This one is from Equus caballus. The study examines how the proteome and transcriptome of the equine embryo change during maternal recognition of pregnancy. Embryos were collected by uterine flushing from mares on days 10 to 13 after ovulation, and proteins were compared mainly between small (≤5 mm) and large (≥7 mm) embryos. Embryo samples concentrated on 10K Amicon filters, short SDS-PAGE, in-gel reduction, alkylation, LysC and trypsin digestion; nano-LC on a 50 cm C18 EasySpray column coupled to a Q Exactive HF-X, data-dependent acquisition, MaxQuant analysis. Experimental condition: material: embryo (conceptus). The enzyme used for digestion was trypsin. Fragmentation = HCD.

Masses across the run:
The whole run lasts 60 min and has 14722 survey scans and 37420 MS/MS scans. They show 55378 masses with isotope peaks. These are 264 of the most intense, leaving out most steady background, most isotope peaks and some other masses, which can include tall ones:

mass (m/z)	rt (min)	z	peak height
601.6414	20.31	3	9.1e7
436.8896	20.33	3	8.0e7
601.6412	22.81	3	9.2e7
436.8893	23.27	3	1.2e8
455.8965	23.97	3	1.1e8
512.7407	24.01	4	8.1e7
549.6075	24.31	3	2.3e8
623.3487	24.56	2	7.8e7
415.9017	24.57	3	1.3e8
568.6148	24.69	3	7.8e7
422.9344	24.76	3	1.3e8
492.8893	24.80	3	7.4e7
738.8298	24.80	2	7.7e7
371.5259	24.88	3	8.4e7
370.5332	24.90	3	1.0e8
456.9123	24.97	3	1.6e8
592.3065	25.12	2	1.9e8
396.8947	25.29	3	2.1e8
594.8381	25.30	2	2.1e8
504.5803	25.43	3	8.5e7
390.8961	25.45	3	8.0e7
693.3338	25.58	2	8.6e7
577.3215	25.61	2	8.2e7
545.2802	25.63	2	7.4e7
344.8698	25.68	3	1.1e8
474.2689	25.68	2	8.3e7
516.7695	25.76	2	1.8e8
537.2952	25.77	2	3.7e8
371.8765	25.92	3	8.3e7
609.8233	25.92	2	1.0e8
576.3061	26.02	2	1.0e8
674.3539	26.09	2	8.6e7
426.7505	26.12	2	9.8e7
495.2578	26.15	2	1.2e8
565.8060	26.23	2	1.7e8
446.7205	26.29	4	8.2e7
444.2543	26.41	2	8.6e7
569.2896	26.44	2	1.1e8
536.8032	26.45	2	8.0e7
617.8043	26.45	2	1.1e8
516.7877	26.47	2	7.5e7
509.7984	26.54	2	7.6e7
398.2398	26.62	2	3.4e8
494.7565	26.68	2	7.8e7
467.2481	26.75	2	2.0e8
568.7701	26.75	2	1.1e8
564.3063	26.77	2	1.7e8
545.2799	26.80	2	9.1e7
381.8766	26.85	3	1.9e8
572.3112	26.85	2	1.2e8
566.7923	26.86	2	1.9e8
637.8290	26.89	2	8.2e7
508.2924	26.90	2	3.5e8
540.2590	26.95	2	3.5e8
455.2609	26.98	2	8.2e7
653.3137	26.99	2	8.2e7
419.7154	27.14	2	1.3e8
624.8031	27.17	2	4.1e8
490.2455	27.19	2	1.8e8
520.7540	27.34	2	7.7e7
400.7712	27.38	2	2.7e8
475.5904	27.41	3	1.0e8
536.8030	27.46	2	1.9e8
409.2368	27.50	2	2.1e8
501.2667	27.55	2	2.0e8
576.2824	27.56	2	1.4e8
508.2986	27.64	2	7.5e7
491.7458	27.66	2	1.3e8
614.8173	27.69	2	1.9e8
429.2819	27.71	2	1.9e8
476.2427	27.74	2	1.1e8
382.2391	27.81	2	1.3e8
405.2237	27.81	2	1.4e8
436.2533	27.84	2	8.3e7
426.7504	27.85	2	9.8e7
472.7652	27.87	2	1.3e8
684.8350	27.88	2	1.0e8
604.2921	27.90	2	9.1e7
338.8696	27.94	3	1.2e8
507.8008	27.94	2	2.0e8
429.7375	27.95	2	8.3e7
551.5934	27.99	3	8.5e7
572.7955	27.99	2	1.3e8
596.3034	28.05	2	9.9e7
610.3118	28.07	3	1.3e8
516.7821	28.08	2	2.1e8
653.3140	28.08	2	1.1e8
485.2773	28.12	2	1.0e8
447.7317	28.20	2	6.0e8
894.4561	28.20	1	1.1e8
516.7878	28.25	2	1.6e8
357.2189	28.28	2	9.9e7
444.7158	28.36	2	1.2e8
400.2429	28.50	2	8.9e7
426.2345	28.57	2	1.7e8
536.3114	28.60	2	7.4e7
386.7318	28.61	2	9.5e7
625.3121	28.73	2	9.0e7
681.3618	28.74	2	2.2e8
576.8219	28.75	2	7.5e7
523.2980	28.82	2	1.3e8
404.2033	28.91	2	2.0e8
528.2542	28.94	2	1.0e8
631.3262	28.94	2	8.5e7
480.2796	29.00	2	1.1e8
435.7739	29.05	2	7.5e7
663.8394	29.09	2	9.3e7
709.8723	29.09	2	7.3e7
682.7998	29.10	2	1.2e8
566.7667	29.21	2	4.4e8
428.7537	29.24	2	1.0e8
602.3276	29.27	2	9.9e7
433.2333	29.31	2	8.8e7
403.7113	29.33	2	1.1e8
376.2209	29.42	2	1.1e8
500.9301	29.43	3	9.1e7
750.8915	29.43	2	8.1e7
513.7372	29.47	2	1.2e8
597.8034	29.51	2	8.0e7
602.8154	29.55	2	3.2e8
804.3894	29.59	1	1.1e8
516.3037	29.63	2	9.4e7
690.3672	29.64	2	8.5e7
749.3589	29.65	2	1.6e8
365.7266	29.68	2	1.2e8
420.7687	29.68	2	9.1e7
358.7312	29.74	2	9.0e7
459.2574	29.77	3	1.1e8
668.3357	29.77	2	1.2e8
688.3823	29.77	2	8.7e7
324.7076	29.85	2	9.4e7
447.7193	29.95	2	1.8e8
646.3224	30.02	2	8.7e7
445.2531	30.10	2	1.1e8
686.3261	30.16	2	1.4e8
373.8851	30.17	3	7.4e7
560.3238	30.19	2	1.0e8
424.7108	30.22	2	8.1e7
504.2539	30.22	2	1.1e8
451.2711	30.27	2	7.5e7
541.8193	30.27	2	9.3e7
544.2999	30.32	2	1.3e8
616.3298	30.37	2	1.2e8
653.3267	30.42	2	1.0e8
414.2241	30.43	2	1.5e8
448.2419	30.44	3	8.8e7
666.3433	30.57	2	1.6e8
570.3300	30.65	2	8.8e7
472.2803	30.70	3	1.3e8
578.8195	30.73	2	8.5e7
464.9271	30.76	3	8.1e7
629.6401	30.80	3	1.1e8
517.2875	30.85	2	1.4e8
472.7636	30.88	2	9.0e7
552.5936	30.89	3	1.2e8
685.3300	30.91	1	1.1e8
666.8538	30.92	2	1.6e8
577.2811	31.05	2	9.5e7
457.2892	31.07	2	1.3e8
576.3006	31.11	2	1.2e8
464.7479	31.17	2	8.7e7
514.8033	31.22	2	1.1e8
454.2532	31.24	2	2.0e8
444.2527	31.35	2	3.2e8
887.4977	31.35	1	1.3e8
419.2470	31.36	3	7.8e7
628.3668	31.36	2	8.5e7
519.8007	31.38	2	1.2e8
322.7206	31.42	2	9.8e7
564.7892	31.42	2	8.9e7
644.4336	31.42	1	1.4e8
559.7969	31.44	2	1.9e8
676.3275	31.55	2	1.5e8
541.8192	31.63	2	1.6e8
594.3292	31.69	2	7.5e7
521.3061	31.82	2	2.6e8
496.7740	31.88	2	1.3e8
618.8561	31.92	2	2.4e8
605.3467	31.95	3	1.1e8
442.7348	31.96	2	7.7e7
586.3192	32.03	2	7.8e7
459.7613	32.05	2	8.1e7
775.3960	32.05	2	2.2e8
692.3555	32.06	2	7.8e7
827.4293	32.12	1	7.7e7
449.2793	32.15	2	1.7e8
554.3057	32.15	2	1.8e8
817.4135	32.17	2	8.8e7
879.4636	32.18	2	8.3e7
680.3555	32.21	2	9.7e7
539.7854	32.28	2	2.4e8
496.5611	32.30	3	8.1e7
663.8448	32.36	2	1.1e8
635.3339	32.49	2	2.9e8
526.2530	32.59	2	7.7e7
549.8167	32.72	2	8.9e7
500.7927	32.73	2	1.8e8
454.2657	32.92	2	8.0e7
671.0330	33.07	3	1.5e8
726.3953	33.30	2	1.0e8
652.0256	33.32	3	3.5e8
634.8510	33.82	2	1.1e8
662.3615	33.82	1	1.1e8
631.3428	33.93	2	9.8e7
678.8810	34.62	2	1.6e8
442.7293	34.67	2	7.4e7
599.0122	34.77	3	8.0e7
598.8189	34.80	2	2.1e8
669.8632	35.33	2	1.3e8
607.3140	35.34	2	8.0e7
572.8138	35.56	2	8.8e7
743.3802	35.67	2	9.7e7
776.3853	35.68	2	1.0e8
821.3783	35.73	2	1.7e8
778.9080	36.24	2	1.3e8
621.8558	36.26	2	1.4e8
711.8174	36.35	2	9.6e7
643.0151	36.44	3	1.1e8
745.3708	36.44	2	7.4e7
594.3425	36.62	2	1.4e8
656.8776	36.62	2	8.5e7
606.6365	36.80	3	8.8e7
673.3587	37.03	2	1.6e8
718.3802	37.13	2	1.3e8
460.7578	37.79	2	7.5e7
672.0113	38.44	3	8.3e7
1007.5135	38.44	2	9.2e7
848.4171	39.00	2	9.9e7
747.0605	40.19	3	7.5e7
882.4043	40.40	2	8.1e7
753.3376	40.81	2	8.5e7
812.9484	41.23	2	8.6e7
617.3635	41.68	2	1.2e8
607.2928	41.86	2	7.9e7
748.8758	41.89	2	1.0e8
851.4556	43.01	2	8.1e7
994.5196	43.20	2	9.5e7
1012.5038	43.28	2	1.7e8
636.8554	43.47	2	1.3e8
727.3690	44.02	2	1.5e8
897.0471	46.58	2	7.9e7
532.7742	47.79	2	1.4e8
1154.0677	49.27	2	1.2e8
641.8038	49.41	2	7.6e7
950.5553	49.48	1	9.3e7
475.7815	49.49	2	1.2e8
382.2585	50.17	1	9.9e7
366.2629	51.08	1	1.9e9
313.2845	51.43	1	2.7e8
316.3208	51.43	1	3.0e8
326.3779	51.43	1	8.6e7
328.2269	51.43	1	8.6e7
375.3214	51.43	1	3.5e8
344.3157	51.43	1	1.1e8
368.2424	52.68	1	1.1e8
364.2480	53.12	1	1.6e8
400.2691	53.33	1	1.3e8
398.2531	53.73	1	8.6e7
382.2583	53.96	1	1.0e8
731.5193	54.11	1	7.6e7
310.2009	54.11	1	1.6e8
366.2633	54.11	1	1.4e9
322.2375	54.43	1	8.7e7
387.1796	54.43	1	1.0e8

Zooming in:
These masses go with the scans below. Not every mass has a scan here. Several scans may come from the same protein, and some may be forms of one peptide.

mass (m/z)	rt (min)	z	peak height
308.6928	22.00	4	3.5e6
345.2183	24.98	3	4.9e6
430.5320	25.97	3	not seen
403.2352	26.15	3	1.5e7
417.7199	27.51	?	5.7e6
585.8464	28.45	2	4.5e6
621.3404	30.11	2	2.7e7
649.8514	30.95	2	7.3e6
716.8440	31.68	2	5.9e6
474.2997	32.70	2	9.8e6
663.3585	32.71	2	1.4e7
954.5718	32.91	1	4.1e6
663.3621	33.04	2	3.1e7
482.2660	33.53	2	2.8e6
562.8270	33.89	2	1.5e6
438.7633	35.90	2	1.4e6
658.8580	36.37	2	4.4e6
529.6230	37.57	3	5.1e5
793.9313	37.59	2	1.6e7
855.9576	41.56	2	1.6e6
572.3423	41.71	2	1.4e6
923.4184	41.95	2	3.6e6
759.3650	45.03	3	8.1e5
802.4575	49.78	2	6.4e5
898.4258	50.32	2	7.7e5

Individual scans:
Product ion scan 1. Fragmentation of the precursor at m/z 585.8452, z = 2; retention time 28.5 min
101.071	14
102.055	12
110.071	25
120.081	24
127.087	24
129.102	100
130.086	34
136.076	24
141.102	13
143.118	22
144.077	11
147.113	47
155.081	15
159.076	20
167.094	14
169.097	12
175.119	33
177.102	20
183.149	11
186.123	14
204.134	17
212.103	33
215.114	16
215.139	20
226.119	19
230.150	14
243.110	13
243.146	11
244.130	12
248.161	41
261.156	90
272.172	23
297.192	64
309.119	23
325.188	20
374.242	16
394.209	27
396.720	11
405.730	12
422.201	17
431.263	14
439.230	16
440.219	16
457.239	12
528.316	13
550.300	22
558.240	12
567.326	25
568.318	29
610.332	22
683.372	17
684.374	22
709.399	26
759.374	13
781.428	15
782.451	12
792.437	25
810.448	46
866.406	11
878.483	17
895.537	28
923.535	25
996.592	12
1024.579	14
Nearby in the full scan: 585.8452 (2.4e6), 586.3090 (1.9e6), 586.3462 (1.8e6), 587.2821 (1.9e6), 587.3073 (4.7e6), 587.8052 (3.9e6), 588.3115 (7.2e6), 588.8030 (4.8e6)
Rank 1: RPE(cam)LGVTLTK 50% / (cam)-RPELGVTLTK 20%
Positional isomers that this scan does not fully resolve.
Protein: glycogenin glucosyltransferase (GYG1, A0A9L0SQX5), if the peptide is right
Peak identities for the first candidate: 147.113 y1 +K, 248.161 y2 +T, 610.332 b5, 709.399 b6 +V, 810.448 b7 +T, 405.730 b7++, 923.535 b8 +L, 1024.579 b9 +T, 129.102 y1-H2O, 130.086 y1-NH3, 230.150 y2-H2O, 792.437 b7-H2O, 396.720 b7-H2O++, 782.451 a7, 895.537 a8

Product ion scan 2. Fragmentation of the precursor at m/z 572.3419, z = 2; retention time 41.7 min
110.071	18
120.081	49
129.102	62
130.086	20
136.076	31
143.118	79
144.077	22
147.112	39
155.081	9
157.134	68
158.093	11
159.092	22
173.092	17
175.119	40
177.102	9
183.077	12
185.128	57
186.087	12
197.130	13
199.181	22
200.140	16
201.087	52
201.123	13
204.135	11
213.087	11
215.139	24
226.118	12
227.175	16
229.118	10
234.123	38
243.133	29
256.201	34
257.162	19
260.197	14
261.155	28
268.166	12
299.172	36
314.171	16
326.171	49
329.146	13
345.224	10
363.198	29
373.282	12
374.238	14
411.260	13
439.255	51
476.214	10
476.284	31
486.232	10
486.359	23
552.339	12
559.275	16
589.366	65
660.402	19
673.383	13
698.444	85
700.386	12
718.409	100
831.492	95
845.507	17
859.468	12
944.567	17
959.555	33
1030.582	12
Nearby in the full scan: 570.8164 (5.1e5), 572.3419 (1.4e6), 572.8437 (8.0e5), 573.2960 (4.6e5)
Rank 1: LANFPDLLIK 99%
Protein: Gastric triacylglycerol lipase (LIPA, A0A9L0TRN5)
Peak identities: 147.112 y1 +K, 260.197 y2 +I, 373.282 y3 +L, 486.359 y4 +L, 698.444 y6 +PD, 845.507 y7 +F, 959.555 y8 +N, 1030.582 y9 +A, 185.128 b2 +LA, 299.172 b3 +N, 129.102 y1-H2O, 130.086 y1-NH3, 157.134 a2, 326.171 internal PDL, 439.255 internal PDLL, 552.339 internal PDLLI, 120.081 immonium F

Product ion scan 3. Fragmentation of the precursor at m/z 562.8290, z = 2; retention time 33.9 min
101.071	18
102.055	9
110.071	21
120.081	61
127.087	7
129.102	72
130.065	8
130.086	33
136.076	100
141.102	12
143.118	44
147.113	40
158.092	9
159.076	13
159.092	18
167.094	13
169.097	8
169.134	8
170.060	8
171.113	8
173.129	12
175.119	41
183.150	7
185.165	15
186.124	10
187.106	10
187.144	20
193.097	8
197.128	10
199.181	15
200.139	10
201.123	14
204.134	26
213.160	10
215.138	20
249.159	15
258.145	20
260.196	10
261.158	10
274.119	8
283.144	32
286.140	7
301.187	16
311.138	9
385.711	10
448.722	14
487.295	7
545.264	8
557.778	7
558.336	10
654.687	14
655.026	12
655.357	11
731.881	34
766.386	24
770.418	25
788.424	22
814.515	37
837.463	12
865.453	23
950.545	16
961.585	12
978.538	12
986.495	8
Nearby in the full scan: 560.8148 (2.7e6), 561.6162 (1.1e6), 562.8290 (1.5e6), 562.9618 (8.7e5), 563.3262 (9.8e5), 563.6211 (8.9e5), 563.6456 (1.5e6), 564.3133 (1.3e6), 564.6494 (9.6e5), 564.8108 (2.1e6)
Rank 1: YFALRDVIK 95%
Protein: Beta-galactosidase (GLB1, A0A3Q2ID54)
Peak identities: 147.113 y1 +K, 260.196 y2 +I, 814.515 y7, 961.585 y8 +F, 311.138 b2 +YF, 766.386 b6, 865.453 b7 +V, 978.538 b8 +I, 129.102 y1-H2O, 130.086 y1-NH3, 283.144 a2, 837.463 a7, 950.545 a8, 120.081 immonium F, 136.076 immonium Y

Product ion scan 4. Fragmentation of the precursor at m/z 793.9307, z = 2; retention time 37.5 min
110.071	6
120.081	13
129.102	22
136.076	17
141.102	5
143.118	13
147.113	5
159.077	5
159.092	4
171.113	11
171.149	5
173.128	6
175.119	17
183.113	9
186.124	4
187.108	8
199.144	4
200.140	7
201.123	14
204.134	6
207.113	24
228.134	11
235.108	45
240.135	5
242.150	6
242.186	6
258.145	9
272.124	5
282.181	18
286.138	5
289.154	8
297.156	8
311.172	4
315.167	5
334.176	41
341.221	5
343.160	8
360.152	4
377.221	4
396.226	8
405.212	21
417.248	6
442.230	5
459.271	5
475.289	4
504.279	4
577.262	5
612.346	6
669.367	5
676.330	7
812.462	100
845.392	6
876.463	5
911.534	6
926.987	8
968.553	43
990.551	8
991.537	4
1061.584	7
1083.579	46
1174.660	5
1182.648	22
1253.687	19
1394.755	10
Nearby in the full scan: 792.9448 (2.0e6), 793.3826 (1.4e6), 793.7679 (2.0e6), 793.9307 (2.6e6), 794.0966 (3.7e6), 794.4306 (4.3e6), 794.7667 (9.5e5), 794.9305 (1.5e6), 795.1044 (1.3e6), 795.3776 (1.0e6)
Rank 1: AYVAVDGVPQGILER 99%
Protein: Beta-galactosidase (GLB1, A0A3Q2ID54)
Peak identities: 175.119 y1 +R, 417.248 y3 +LE, 812.462 y7, 911.534 y8 +V, 968.553 y9 +G, 1083.579 y10 +D, 1182.648 y11 +V, 1253.687 y12 +A, 235.108 b2 +AY, 334.176 b3 +V, 405.212 b4 +A, 504.279 b5 +V, 676.330 b7 +DG, 207.113 a2, 377.221 a4, 143.118 internal VA-CO, 171.113 internal VA, 272.124 internal VDG, 286.138 internal AVD, 343.160 internal AVDG, 396.226 internal PQGI, 136.076 immonium Y

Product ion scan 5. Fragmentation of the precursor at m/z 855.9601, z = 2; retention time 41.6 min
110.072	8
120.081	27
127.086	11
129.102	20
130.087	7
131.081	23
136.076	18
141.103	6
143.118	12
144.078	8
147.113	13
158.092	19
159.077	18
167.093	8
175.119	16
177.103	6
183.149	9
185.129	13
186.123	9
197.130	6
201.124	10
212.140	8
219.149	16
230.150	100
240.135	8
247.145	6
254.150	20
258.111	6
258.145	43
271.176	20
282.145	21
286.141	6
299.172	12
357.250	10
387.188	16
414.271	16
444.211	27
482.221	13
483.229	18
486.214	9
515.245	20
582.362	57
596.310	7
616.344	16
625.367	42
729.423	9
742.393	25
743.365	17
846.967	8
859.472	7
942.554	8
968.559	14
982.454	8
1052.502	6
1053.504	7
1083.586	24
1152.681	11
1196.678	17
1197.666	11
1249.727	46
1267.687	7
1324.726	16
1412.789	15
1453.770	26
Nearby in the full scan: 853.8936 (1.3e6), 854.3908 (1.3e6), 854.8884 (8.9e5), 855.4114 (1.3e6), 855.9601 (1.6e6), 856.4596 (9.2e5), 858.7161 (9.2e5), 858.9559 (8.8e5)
Rank 1: (cam)-TVEGALDILC(cam)PAGPIK 90%
Protein: Beta-galactosidase (GLB1, A0A3Q2ID54)
Peak identities: 147.113 y1 +K, 357.250 y3 +PI, 414.271 y4 +G, 582.362 y6 +PA, 742.393 y7 +C(cam), 968.559 y9 +IL, 1083.586 y10 +D, 1196.678 y11 +L, 1324.726 y13 +GA, 1453.770 y14 +E, 159.077 b1 +(cam)-T, 258.145 b2 +V, 387.188 b3 +E, 444.211 b4 +G, 515.245 b5 +A, 743.365 b7 +LD, 129.102 y1-H2O, 130.087 y1-NH3, 240.135 b2-H2O, 131.081 a1, 230.150 a2, 185.129 internal AL, 286.141 internal VEG

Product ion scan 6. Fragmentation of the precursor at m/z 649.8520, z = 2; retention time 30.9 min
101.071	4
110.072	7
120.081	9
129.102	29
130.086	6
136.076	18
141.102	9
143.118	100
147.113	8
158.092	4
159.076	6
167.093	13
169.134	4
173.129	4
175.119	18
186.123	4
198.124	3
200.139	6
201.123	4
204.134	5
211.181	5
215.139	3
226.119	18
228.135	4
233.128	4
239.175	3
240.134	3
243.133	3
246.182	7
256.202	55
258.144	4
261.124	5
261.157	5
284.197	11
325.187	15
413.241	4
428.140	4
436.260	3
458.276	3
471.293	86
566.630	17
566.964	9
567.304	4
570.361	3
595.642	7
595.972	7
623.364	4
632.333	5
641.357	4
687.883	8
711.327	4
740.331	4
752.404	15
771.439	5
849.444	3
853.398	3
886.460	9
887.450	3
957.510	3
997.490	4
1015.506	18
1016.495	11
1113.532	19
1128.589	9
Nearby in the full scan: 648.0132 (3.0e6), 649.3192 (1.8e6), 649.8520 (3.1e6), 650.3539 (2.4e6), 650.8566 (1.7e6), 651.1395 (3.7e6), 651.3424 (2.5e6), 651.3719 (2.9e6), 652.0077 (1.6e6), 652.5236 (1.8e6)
Rank 1: (cam)-ILEDNSVPQVK 90%
Protein: Pyruvate dehydrogenase E1 component subunit beta (PDHB, A0A9L0THY9)
Peak identities: 147.113 y1 +K, 246.182 y2 +V, 471.293 y4 +PQ, 570.361 y5 +V, 771.439 y7 +NS, 886.460 y8 +D, 1015.506 y9 +E, 1128.589 y10 +L, 284.197 b2 +(cam)-IL, 413.241 b3 +E, 129.102 y1-H2O, 130.086 y1-NH3, 997.490 y9-H2O, 711.327 b6-H2O, 143.118 a1, 256.202 a2, 198.124 internal PQ-CO, 200.139 internal QV-CO, 215.139 internal LE-CO, 226.119 internal PQ, 228.135 internal QV, 243.133 internal LE, 325.187 internal VPQ, 101.071 immonium Q

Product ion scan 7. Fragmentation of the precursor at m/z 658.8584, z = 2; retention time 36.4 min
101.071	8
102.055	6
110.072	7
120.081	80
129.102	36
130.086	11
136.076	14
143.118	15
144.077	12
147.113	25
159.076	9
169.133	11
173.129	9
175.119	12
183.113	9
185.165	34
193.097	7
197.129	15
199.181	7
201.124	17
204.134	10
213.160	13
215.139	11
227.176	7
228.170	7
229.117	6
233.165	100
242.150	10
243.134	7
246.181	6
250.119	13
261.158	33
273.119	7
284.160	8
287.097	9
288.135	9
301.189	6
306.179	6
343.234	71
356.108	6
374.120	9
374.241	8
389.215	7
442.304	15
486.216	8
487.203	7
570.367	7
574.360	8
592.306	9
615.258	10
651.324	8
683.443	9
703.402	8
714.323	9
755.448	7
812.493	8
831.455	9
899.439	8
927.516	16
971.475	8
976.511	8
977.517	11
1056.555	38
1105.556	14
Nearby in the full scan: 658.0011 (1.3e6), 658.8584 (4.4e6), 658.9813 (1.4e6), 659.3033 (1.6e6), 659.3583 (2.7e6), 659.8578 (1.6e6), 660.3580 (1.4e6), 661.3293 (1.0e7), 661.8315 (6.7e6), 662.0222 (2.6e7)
Rank 1: FIEDELQVPVK 99%
Protein: Adenylosuccinate synthetase isozyme 2 (ADSS2, A0A3Q2KNI6)
Peak identities: 147.113 y1 +K, 246.181 y2 +V, 343.234 y3 +P, 442.304 y4 +V, 570.367 y5 +Q, 683.443 y6 +L, 812.493 y7 +E, 927.516 y8 +D, 1056.555 y9 +E, 261.158 b2 +FI, 129.102 y1-H2O, 130.086 y1-NH3, 228.170 y2-H2O, 233.165 a2, 169.133 internal VP-CO, 197.129 internal VP, 215.139 internal IE-CO, 242.150 internal LQ, 243.134 internal IE, 356.108 internal EDE-H2O, 374.120 internal EDE, 486.216 internal DELQ, 487.203 internal IEDE, 101.071 immonium Q, 102.055 immonium E, 120.081 immonium F

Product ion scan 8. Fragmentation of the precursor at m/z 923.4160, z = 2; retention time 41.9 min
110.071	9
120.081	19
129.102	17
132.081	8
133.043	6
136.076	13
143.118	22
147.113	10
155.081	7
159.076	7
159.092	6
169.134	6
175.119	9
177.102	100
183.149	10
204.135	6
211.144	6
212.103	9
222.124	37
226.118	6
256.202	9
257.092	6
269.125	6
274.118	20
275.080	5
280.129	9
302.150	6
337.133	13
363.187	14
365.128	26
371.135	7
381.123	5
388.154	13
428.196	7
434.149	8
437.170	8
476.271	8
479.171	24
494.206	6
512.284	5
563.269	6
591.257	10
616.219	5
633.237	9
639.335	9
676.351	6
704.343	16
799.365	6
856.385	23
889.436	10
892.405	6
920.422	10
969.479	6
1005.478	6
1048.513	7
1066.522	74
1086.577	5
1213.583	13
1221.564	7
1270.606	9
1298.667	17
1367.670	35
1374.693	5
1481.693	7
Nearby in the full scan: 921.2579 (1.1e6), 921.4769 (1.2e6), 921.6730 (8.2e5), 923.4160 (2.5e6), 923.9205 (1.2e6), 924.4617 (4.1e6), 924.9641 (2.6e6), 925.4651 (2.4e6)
Rank 1: (cam)-FC(cam)NPGFPIGC(cam)YITDK 85%
Protein: Transmembrane 9 superfamily member (TM9SF2, A0A3Q2KZ08)
Peak identities: 147.113 y1 +K, 363.187 y3 +TD, 476.271 y4 +I, 639.335 y5 +Y, 799.365 y6 +C(cam), 856.385 y7 +G, 969.479 y8 +I, 1066.522 y9 +P, 1213.583 y10 +F, 1270.606 y11 +G, 1367.670 y12 +P, 365.128 b2 +(cam)-FC(cam), 479.171 b3 +N, 633.237 b5 +PG, 129.102 y1-H2O, 1048.513 y9-H2O, 616.219 b5-NH3, 177.102 a1, 337.133 a2, 155.081 internal PG, 183.149 internal PI-CO, 211.144 internal PI, 212.103 internal NP, 269.125 internal NPG, 275.080 internal C(cam)N, 302.150 internal PGF, 381.123 internal GC(cam)Y, 428.196 internal PIGC(cam), 494.206 internal IGC(cam)Y, 512.284 internal PGFPI, 591.257 internal PIGC(cam)Y, 704.343 internal PIGC(cam)YI, 120.081 immonium F, 133.043 immonium C(cam), 136.076 immonium Y

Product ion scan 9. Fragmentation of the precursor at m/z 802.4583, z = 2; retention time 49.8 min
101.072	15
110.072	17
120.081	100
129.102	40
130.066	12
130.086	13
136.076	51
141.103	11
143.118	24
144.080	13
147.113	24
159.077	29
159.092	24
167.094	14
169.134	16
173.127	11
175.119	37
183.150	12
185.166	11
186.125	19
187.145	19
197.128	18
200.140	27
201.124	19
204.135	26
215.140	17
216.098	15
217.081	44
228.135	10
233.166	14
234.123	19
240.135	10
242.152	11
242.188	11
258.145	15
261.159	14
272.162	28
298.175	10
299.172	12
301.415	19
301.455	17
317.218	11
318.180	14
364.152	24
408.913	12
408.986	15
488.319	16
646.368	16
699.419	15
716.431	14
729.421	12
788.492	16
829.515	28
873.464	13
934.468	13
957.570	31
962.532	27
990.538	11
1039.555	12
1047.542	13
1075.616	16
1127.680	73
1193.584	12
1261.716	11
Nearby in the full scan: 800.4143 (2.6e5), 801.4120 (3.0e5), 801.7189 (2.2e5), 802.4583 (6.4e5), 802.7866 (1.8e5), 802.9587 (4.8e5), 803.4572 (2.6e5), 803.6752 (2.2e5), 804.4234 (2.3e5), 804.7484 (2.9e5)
Rank 1: SEFIGLQLLDVLTR 99%
Protein: GBD/FH3 domain-containing protein (A0A5F5PK75)
Peak identities: 175.119 y1 +R, 488.319 y4 +VLT, 716.431 y6 +LD, 829.515 y7 +L, 957.570 y8 +Q, 1127.680 y10 +GL, 217.081 b2 +SE, 364.152 b3 +F, 299.172 internal GLQ, 318.180 internal FIG, 101.072 immonium Q, 120.081 immonium F

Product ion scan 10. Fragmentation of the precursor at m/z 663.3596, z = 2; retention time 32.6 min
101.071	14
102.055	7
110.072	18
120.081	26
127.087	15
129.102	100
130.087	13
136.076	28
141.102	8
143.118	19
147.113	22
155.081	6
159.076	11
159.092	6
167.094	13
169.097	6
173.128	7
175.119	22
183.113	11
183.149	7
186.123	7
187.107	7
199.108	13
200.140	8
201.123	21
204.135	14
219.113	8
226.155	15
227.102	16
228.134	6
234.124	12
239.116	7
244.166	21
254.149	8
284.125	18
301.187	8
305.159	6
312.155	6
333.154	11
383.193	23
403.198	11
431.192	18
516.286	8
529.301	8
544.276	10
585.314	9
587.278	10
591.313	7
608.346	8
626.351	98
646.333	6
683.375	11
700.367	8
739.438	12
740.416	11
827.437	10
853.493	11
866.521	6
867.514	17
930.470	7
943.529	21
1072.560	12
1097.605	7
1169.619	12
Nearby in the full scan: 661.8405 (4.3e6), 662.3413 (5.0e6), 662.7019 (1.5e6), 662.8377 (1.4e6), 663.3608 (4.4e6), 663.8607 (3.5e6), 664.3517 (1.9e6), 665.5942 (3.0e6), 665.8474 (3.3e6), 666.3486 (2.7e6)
Rank 1: (cam)-VPEGFIPPSTPK 90%
Protein: Beta-galactosidase (GLB1, A0A3Q2ID54)
Peak identities: 147.113 y1 +K, 244.166 y2 +P, 529.301 y5 +PST, 626.351 y6 +P, 739.438 y7 +I, 943.529 y9 +GF, 1072.560 y10 +E, 1169.619 y11 +P, 585.314 y11++, 254.149 b2 +(cam)-VP, 383.193 b3 +E, 587.278 b5 +GF, 700.367 b6 +I, 130.087 y1-NH3, 608.346 y6-H2O, 129.102 a1, 226.155 a2, 199.108 internal TP, 227.102 internal PE, 284.125 internal PEG, 431.192 internal PEGF, 544.276 internal PEGFI, 102.055 immonium E, 120.081 immonium F

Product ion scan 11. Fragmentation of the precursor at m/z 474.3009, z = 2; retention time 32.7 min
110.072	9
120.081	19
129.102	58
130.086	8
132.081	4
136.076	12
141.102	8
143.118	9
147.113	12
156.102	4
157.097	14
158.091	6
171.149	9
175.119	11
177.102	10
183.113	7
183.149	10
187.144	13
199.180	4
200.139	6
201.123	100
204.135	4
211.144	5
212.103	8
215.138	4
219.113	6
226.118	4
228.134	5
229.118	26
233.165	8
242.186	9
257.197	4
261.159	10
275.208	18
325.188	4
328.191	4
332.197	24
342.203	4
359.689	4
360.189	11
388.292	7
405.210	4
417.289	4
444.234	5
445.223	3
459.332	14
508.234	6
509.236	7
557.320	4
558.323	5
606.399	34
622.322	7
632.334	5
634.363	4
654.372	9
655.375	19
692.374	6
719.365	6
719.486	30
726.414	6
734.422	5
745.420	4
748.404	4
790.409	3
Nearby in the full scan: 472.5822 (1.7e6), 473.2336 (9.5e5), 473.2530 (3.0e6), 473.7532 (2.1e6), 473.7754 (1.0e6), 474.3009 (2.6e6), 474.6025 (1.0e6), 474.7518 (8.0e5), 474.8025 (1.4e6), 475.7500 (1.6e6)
Rank 1: DIIFAIKK 99%
Protein: Pyruvate dehydrogenase E1 component subunit beta (PDHB, A0A9L0THY9)
Peak identities: 147.113 y1 +K, 275.208 y2 +K, 388.292 y3 +I, 459.332 y4 +A, 606.399 y5 +F, 719.486 y6 +I, 229.118 b2 +DI, 342.203 b3 +I, 129.102 y1-H2O, 130.086 y1-NH3, 257.197 y2-H2O, 201.123 a2, 219.113 internal FA, 233.165 internal IF-CO, 242.186 internal IK, 261.159 internal IF, 332.197 internal IFA, 120.081 immonium F

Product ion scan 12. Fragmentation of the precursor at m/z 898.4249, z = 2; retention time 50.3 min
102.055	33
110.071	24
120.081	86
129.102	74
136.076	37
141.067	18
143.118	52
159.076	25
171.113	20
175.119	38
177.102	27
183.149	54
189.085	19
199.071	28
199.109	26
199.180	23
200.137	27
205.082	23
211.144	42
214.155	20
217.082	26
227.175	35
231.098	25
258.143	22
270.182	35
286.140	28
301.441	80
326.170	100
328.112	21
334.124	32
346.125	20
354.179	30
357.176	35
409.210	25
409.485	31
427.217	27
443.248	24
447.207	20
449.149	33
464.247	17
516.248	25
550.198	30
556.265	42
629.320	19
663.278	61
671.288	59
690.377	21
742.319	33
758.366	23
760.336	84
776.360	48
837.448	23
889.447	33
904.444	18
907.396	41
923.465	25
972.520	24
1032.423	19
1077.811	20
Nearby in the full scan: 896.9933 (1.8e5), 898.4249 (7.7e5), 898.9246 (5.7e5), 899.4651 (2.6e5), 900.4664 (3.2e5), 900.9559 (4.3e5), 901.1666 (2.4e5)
Rank 1: ILTDWM(ox)IFPLDTEDA 98%
Protein: Beta-galactosidase (GLB1, A0A3Q2ID54)
Peak identities: 205.082 y2 +DA, 334.124 y3 +E, 550.198 y5 +DT, 663.278 y6 +L, 760.336 y7 +P, 907.396 y8 +F, 227.175 b2 +IL, 443.248 b4 +TD, 629.320 b5 +W, 776.360 b6 +M(ox), 889.447 b7 +I, 742.319 y7-H2O, 972.520 b8-CH4SO, 199.180 a2, 326.170 internal PLD, 328.112 internal DTE-H2O, 346.125 internal DTE, 427.217 internal PLDT, 447.207 internal WM(ox)I, 449.149 internal DWM(ox), 516.248 internal LTDW, 671.288 internal PLDTED, 102.055 immonium E, 120.081 immonium F

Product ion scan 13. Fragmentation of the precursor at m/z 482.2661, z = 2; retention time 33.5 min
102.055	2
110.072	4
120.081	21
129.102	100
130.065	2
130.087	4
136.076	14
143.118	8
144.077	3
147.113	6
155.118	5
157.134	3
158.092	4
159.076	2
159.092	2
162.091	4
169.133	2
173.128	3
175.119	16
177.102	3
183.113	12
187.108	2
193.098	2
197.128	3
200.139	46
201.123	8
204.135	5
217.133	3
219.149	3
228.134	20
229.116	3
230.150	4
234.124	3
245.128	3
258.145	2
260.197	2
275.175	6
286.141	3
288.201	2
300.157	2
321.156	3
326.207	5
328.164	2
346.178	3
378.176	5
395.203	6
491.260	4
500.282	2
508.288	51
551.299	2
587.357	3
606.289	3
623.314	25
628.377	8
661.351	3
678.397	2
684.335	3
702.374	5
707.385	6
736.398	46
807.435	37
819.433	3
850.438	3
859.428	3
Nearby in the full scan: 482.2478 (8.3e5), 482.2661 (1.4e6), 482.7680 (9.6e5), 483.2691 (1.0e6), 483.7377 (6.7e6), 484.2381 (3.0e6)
Rank 1: IGDIGLGYR 98%
Protein: Microtubule associated protein 10 (MAP10, F7DHV1)
Peak identities: 175.119 y1 +R, 395.203 y3 +GY, 508.288 y4 +L, 678.397 y6 +IG, 850.438 y8 +GD, 286.141 b3 +IGD, 158.092 y1-NH3, 321.156 y2-NH3, 378.176 y3-NH3, 491.260 y4-NH3, 143.118 a2, 258.145 a3, 228.134 internal GLG, 136.076 immonium Y

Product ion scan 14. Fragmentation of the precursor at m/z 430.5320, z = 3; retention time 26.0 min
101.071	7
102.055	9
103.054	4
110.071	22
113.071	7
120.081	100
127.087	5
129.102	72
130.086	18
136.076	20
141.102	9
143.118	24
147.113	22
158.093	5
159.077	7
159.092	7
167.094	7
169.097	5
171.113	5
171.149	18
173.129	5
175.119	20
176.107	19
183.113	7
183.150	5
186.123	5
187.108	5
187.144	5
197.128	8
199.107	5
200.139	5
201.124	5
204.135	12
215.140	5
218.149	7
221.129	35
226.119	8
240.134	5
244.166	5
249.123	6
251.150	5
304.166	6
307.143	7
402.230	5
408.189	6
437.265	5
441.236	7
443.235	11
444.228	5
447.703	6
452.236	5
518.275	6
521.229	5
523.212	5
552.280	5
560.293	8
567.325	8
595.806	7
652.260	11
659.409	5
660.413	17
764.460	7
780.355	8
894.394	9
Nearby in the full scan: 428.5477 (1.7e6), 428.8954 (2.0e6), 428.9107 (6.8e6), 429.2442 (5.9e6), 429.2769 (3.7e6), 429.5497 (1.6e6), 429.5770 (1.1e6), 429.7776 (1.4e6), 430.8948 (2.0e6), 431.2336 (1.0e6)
Rank 1: FTFNKEDTC(cam)K 99%
Protein: Transmembrane 9 superfamily member (TM9SF2, A0A3Q2KZ08)
Peak identities: 147.113 y1 +K, 307.143 y2 +C(cam), 408.189 y3 +T, 523.212 y4 +D, 652.260 y5 +E, 780.355 y6 +K, 894.394 y7 +N, 447.703 y7++, 521.229 y8++ +F, 249.123 b2 +FT, 129.102 y1-H2O, 130.086 y1-NH3, 221.129 a2, 102.055 immonium E, 120.081 immonium F

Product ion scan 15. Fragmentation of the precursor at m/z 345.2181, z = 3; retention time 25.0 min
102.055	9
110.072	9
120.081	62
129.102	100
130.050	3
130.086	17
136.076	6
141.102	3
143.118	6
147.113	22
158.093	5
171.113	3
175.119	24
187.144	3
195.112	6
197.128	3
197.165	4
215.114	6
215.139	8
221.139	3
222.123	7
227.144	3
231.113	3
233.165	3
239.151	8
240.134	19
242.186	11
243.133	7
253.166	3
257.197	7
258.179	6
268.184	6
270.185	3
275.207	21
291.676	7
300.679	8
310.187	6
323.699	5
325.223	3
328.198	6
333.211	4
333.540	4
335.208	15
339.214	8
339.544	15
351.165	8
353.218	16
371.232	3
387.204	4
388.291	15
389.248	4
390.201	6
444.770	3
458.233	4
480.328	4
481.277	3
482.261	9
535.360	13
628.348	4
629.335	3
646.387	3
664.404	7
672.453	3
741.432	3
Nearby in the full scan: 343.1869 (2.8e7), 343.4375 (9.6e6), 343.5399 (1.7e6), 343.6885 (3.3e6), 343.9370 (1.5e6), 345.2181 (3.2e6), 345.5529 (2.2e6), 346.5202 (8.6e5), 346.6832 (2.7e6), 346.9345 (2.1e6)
Rank 1: QKLEFLKK 99%
Protein: Transmembrane 9 superfamily member (TM9SF2, A0A3Q2KZ08)
Peak identities: 147.113 y1 +K, 275.207 y2 +K, 388.291 y3 +L, 535.360 y4 +F, 268.184 y4++, 664.404 y5 +E, 389.248 y6++ +L, 129.102 y1-H2O, 130.086 y1-NH3, 257.197 y2-H2O, 258.179 y2-NH3, 646.387 y5-H2O, 323.699 y5-H2O++, 239.151 b2-H2O, 240.134 b2-NH3, 120.081 b2-H2O++, 353.218 b3-NH3, 481.277 b4-H2O, 482.261 b4-NH3, 628.348 b5-H2O, 629.335 b5-NH3, 741.432 b6-H2O, 339.214 parent-H2O+++, 339.544 parent-NH3+++, 215.139 internal LE-CO, 242.186 internal KL, 243.133 internal LE, 390.201 internal LEF, 102.055 immonium E

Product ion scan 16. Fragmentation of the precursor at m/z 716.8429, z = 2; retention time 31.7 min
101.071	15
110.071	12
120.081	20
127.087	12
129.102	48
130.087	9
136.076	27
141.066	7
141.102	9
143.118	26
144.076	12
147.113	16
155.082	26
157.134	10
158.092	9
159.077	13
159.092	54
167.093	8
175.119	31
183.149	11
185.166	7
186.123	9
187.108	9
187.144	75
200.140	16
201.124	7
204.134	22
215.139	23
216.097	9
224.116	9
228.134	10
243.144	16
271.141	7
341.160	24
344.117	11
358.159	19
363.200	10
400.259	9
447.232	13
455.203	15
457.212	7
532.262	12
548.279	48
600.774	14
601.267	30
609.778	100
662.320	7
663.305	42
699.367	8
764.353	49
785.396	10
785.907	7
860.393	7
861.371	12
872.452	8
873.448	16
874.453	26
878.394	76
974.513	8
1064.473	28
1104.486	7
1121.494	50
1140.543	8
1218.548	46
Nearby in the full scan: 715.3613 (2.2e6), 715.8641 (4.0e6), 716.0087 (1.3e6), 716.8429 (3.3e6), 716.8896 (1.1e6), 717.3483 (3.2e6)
Rank 1: TLPGWNTDTSNAR 99%
Protein: Adenylosuccinate synthetase isozyme 2 (ADSS2, A0A3Q2KNI6)
Peak identities: 175.119 y1 +R, 447.232 y4 +SNA, 548.279 y5 +T, 663.305 y6 +D, 764.353 y7 +T, 878.394 y8 +N, 1064.473 y9 +W, 1121.494 y10 +G, 1218.548 y11 +P, 609.778 y11++, 215.139 b2 +TL, 158.092 y1-NH3, 860.393 y8-H2O, 861.371 y8-NH3, 600.774 y11-H2O++, 601.267 y11-NH3++, 187.144 a2, 127.087 internal PG-CO, 155.082 internal PG, 216.097 internal NT, 341.160 internal PGW, 455.203 internal PGWN, 159.092 immonium W

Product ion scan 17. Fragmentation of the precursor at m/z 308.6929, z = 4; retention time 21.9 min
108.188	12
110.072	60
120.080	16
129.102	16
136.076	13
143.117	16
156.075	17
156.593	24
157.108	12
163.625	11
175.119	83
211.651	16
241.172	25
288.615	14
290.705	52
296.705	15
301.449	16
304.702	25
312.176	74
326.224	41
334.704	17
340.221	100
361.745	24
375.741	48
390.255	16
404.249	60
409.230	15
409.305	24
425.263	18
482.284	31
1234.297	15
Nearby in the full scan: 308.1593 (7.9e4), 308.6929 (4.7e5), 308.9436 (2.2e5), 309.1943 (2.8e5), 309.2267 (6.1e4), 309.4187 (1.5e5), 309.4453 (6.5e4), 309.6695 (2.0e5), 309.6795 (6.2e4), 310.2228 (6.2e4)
Rank 1: RRPVVAAGLHR 99%
Protein: NADH dehydrogenase [ubiquinone] 1 subunit C2 (NDUFC2, A0A3Q2L2I0)
Peak identities: 175.119 y1 +R, 312.176 y2 +H, 156.593 y2++, 425.263 y3 +L, 482.284 y4 +G, 157.108 b2++ +RR, 304.702 b5++ +PVV, 340.221 b6++ +A, 375.741 b7++ +A, 404.249 b8++ +G, 110.072 immonium H

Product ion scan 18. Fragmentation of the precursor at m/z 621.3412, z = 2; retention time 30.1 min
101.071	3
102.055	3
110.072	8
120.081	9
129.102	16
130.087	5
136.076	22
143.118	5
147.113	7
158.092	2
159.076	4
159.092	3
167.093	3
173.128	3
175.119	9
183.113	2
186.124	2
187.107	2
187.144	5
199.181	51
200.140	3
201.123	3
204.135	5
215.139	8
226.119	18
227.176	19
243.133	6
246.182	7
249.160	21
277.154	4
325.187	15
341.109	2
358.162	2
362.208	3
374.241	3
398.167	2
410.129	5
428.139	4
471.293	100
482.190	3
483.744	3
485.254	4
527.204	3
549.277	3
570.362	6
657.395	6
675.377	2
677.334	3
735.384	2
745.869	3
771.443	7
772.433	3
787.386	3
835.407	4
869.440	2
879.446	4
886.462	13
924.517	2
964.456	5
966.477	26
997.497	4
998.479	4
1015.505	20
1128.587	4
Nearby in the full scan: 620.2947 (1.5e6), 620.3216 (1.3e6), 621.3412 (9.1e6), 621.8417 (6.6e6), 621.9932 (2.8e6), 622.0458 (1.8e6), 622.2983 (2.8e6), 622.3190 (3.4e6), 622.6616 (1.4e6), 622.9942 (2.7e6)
Against scan 6, the neutral mass is about 57.02 Da lighter. Recurring here: that scan's y1, y2, y4, y5, y7, y8, y9 and y10. Shifted by that mass: that scan's b2 to 227.176.
Rank 1: ILEDNSVPQVK 99%
Protein: Pyruvate dehydrogenase E1 component subunit beta (PDHB, A0A9L0THY9)
Peak identities: 147.113 y1 +K, 246.182 y2 +V, 374.241 y3 +Q, 471.293 y4 +P, 570.362 y5 +V, 657.395 y6 +S, 771.443 y7 +N, 886.462 y8 +D, 1015.505 y9 +E, 1128.587 y10 +L, 227.176 b2 +IL, 129.102 y1-H2O, 130.087 y1-NH3, 869.440 y8-NH3, 997.497 y9-H2O, 998.479 y9-NH3, 199.181 a2, 187.107 internal SV, 215.139 internal LE-CO, 226.119 internal PQ, 243.133 internal LE, 325.187 internal VPQ, 358.162 internal LED, 101.071 immonium Q, 102.055 immonium E

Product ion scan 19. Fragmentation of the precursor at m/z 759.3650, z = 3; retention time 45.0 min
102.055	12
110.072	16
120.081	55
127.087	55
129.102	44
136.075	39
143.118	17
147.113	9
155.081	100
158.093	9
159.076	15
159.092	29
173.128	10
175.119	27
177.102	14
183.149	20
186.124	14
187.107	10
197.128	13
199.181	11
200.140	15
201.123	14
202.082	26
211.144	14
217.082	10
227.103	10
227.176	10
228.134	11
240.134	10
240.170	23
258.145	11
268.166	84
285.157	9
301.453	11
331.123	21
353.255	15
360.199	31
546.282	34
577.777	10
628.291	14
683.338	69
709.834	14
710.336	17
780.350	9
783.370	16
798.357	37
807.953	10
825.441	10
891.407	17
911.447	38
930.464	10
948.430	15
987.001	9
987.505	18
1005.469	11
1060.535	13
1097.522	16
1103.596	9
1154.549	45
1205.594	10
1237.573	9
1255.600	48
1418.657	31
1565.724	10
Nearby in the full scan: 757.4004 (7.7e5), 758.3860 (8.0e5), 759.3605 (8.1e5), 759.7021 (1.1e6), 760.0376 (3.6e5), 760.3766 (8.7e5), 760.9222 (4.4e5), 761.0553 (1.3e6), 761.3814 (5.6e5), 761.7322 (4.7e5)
Rank 1: GPLINSEFYTGWLDHWGQR 99%
Protein: Beta-galactosidase (GLB1, A0A3Q2ID54)
Peak identities: 175.119 y1 +R, 360.199 y3 +GQ, 546.282 y4 +W, 683.338 y5 +H, 798.357 y6 +D, 911.447 y7 +L, 1097.522 y8 +W, 1154.549 y9 +G, 577.777 y9++, 1255.600 y10 +T, 1418.657 y11 +Y, 709.834 y11++, 1565.724 y12 +F, 783.370 y12++, 891.407 y14++ +SE, 948.430 y15++ +N, 155.081 b2 +GP, 268.166 b3 +L, 158.093 y1-NH3, 780.350 y6-H2O, 1237.573 y10-H2O, 127.087 a2, 240.170 a3, 159.076 internal TG, 183.149 internal PL-CO, 199.181 internal LI-CO, 200.140 internal IN-CO, 202.082 internal NS, 211.144 internal PL, 217.082 internal SE, 227.176 internal LI, 228.134 internal IN, 331.123 internal NSE, 102.055 immonium E, 110.072 immonium H, 120.081 immonium F, 136.075 immonium Y, 159.092 immonium W, 710.336 y11++ iso1

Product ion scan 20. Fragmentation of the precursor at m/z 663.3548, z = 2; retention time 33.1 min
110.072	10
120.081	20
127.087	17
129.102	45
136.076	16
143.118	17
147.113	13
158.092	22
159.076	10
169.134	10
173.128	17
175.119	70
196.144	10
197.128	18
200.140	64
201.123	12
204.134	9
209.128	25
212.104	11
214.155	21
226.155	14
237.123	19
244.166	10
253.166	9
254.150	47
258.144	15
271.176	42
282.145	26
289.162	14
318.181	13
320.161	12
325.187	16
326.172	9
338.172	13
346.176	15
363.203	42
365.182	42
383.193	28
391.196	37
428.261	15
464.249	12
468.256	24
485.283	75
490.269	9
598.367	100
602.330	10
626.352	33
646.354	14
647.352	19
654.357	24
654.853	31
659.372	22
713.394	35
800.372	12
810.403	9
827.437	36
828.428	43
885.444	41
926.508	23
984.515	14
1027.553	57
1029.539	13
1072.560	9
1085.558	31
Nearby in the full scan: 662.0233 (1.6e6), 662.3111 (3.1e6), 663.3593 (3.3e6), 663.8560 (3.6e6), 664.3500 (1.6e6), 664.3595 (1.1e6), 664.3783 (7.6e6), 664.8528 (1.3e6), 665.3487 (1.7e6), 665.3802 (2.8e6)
Rank 1: (cam)-VPEGFIPPSTPK 30%
Protein: Beta-galactosidase (GLB1, A0A3Q2ID54), if the peptide is right
Peak identities: 147.113 y1 +K, 244.166 y2 +P, 626.352 y6, 1072.560 y10, 254.150 b2 +(cam)-VP, 383.193 b3 +E, 365.182 b3-H2O, 129.102 a1, 226.155 a2, 654.357 parent-H2O++, 282.145 internal PPS, 318.181 internal GFI, 120.081 immonium F, 654.853 parent-H2O++ iso1

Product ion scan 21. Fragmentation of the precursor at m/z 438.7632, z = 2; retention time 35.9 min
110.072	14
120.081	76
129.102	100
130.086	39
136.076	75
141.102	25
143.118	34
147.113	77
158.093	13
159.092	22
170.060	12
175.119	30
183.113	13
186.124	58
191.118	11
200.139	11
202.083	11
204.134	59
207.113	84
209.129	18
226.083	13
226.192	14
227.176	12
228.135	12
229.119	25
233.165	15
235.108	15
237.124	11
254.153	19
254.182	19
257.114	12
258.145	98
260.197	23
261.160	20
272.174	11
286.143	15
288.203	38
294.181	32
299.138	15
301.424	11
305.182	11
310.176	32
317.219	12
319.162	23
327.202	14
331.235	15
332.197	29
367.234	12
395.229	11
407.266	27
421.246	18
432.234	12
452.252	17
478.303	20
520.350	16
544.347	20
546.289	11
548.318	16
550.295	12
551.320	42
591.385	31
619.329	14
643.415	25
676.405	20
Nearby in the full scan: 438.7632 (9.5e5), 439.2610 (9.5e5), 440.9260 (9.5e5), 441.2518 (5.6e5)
Rank 1: D(cam)IIFAIK 35% / (cam)-DIIFAIK 35%
Positional isomers that this scan does not fully resolve.
Protein: Pyruvate dehydrogenase E1 component subunit beta (PDHB, A0A9L0THY9), if the peptide is right
Peak identities for the first candidate: 147.113 y1 +K, 260.197 y2 +I, 331.235 y3 +A, 478.303 y4 +F, 591.385 y5 +I, 286.143 b2 +D(cam)I, 546.289 b4 +IF, 129.102 y1-H2O, 130.086 y1-NH3, 258.145 a2, 332.197 internal IFA, 120.081 immonium F

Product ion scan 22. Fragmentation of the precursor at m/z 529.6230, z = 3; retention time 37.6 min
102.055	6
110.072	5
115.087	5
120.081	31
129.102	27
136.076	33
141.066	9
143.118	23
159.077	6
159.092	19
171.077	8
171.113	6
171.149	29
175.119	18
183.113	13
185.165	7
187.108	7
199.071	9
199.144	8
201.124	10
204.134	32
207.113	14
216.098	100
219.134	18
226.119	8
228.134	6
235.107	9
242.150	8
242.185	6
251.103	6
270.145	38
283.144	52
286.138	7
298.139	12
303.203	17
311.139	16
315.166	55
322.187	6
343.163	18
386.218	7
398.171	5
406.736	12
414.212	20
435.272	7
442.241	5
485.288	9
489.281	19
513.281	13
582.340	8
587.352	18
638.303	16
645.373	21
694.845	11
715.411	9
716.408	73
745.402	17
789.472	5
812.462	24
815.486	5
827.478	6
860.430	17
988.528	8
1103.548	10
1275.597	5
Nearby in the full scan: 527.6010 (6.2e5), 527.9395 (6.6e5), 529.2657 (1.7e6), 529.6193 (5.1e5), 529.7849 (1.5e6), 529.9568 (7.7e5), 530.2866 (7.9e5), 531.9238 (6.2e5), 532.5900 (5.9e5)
Same neutral mass as scan 4, in a different charge state and at about the same time. Shared peaks include scan 4's b2, y1 and y7.
Rank 1: AYVAVDGVPQGILER 90%
Protein: Beta-galactosidase (GLB1, A0A3Q2ID54)
Peak identities: 175.119 y1 +R, 587.352 y5, 715.411 y6 +Q, 812.462 y7 +P, 406.736 y7++, 235.107 b2 +AY, 207.113 a2, 102.055 immonium E, 136.076 immonium Y

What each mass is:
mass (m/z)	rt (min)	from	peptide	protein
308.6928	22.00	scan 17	RRPVVAAGLHR	NDUFC2
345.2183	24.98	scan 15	QKLEFLKK	TM9SF2
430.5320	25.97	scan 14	FTFNKEDTC(cam)K	TM9SF2
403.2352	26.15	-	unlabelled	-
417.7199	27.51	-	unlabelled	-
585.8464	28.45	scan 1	RPE(cam)LGVTLTK (only a guess)	GYG1, if the peptide is right
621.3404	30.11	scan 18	ILEDNSVPQVK	PDHB
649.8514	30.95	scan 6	(cam)-ILEDNSVPQVK	PDHB
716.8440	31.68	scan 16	TLPGWNTDTSNAR	ADSS2
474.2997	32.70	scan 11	DIIFAIKK	PDHB
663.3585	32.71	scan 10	(cam)-VPEGFIPPSTPK	GLB1
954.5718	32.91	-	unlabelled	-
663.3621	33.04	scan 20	(cam)-VPEGFIPPSTPK (only a guess)	GLB1, if the peptide is right
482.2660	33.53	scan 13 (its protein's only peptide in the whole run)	IGDIGLGYR	MAP10 (rests on one peptide)
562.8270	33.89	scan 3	YFALRDVIK	GLB1
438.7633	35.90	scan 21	D(cam)IIFAIK (only a guess)	PDHB, if the peptide is right
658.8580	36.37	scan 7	FIEDELQVPVK	ADSS2
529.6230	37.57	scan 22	AYVAVDGVPQGILER	GLB1
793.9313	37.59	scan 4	AYVAVDGVPQGILER	GLB1
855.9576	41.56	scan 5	(cam)-TVEGALDILC(cam)PAGPIK	GLB1
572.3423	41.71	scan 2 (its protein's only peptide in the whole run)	LANFPDLLIK	LIPA (rests on one peptide)
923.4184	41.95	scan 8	(cam)-FC(cam)NPGFPIGC(cam)YITDK	TM9SF2
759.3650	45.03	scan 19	GPLINSEFYTGWLDHWGQR	GLB1
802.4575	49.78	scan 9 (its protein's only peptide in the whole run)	SEFIGLQLLDVLTR	GBD/FH3 domain-containing protein (A0A5F5PK75) (rests on one peptide)
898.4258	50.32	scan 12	ILTDWM(ox)IFPLDTEDA	GLB1

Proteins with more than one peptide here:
- Scans 3, 4, 5, 10, 12, 19 and 22: 6 peptides of Beta-galactosidase (GLB1, A0A3Q2ID54). These scans cover residues 261-279, 346-354, 372-383, 396-411, 455-469 and 517-531 of its 674 residues. Scan 20 may belong here too.
- Scans 6, 11 and 18: 2 peptides of Pyruvate dehydrogenase E1 component subunit beta (PDHB, A0A9L0THY9). These scans cover residues 335-353 of its 357 residues. Scan 21 may belong here too.
- Scans 7 and 16: 2 peptides of Adenylosuccinate synthetase isozyme 2 (ADSS2, A0A3Q2KNI6). These scans cover residues 460-472 and 487-497 of its 512 residues.
- Scans 8, 14 and 15: 3 peptides of Transmembrane 9 superfamily member (TM9SF2, A0A3Q2KZ08). These scans cover residues 112-121, 137-144 and 173-187 of its 670 residues.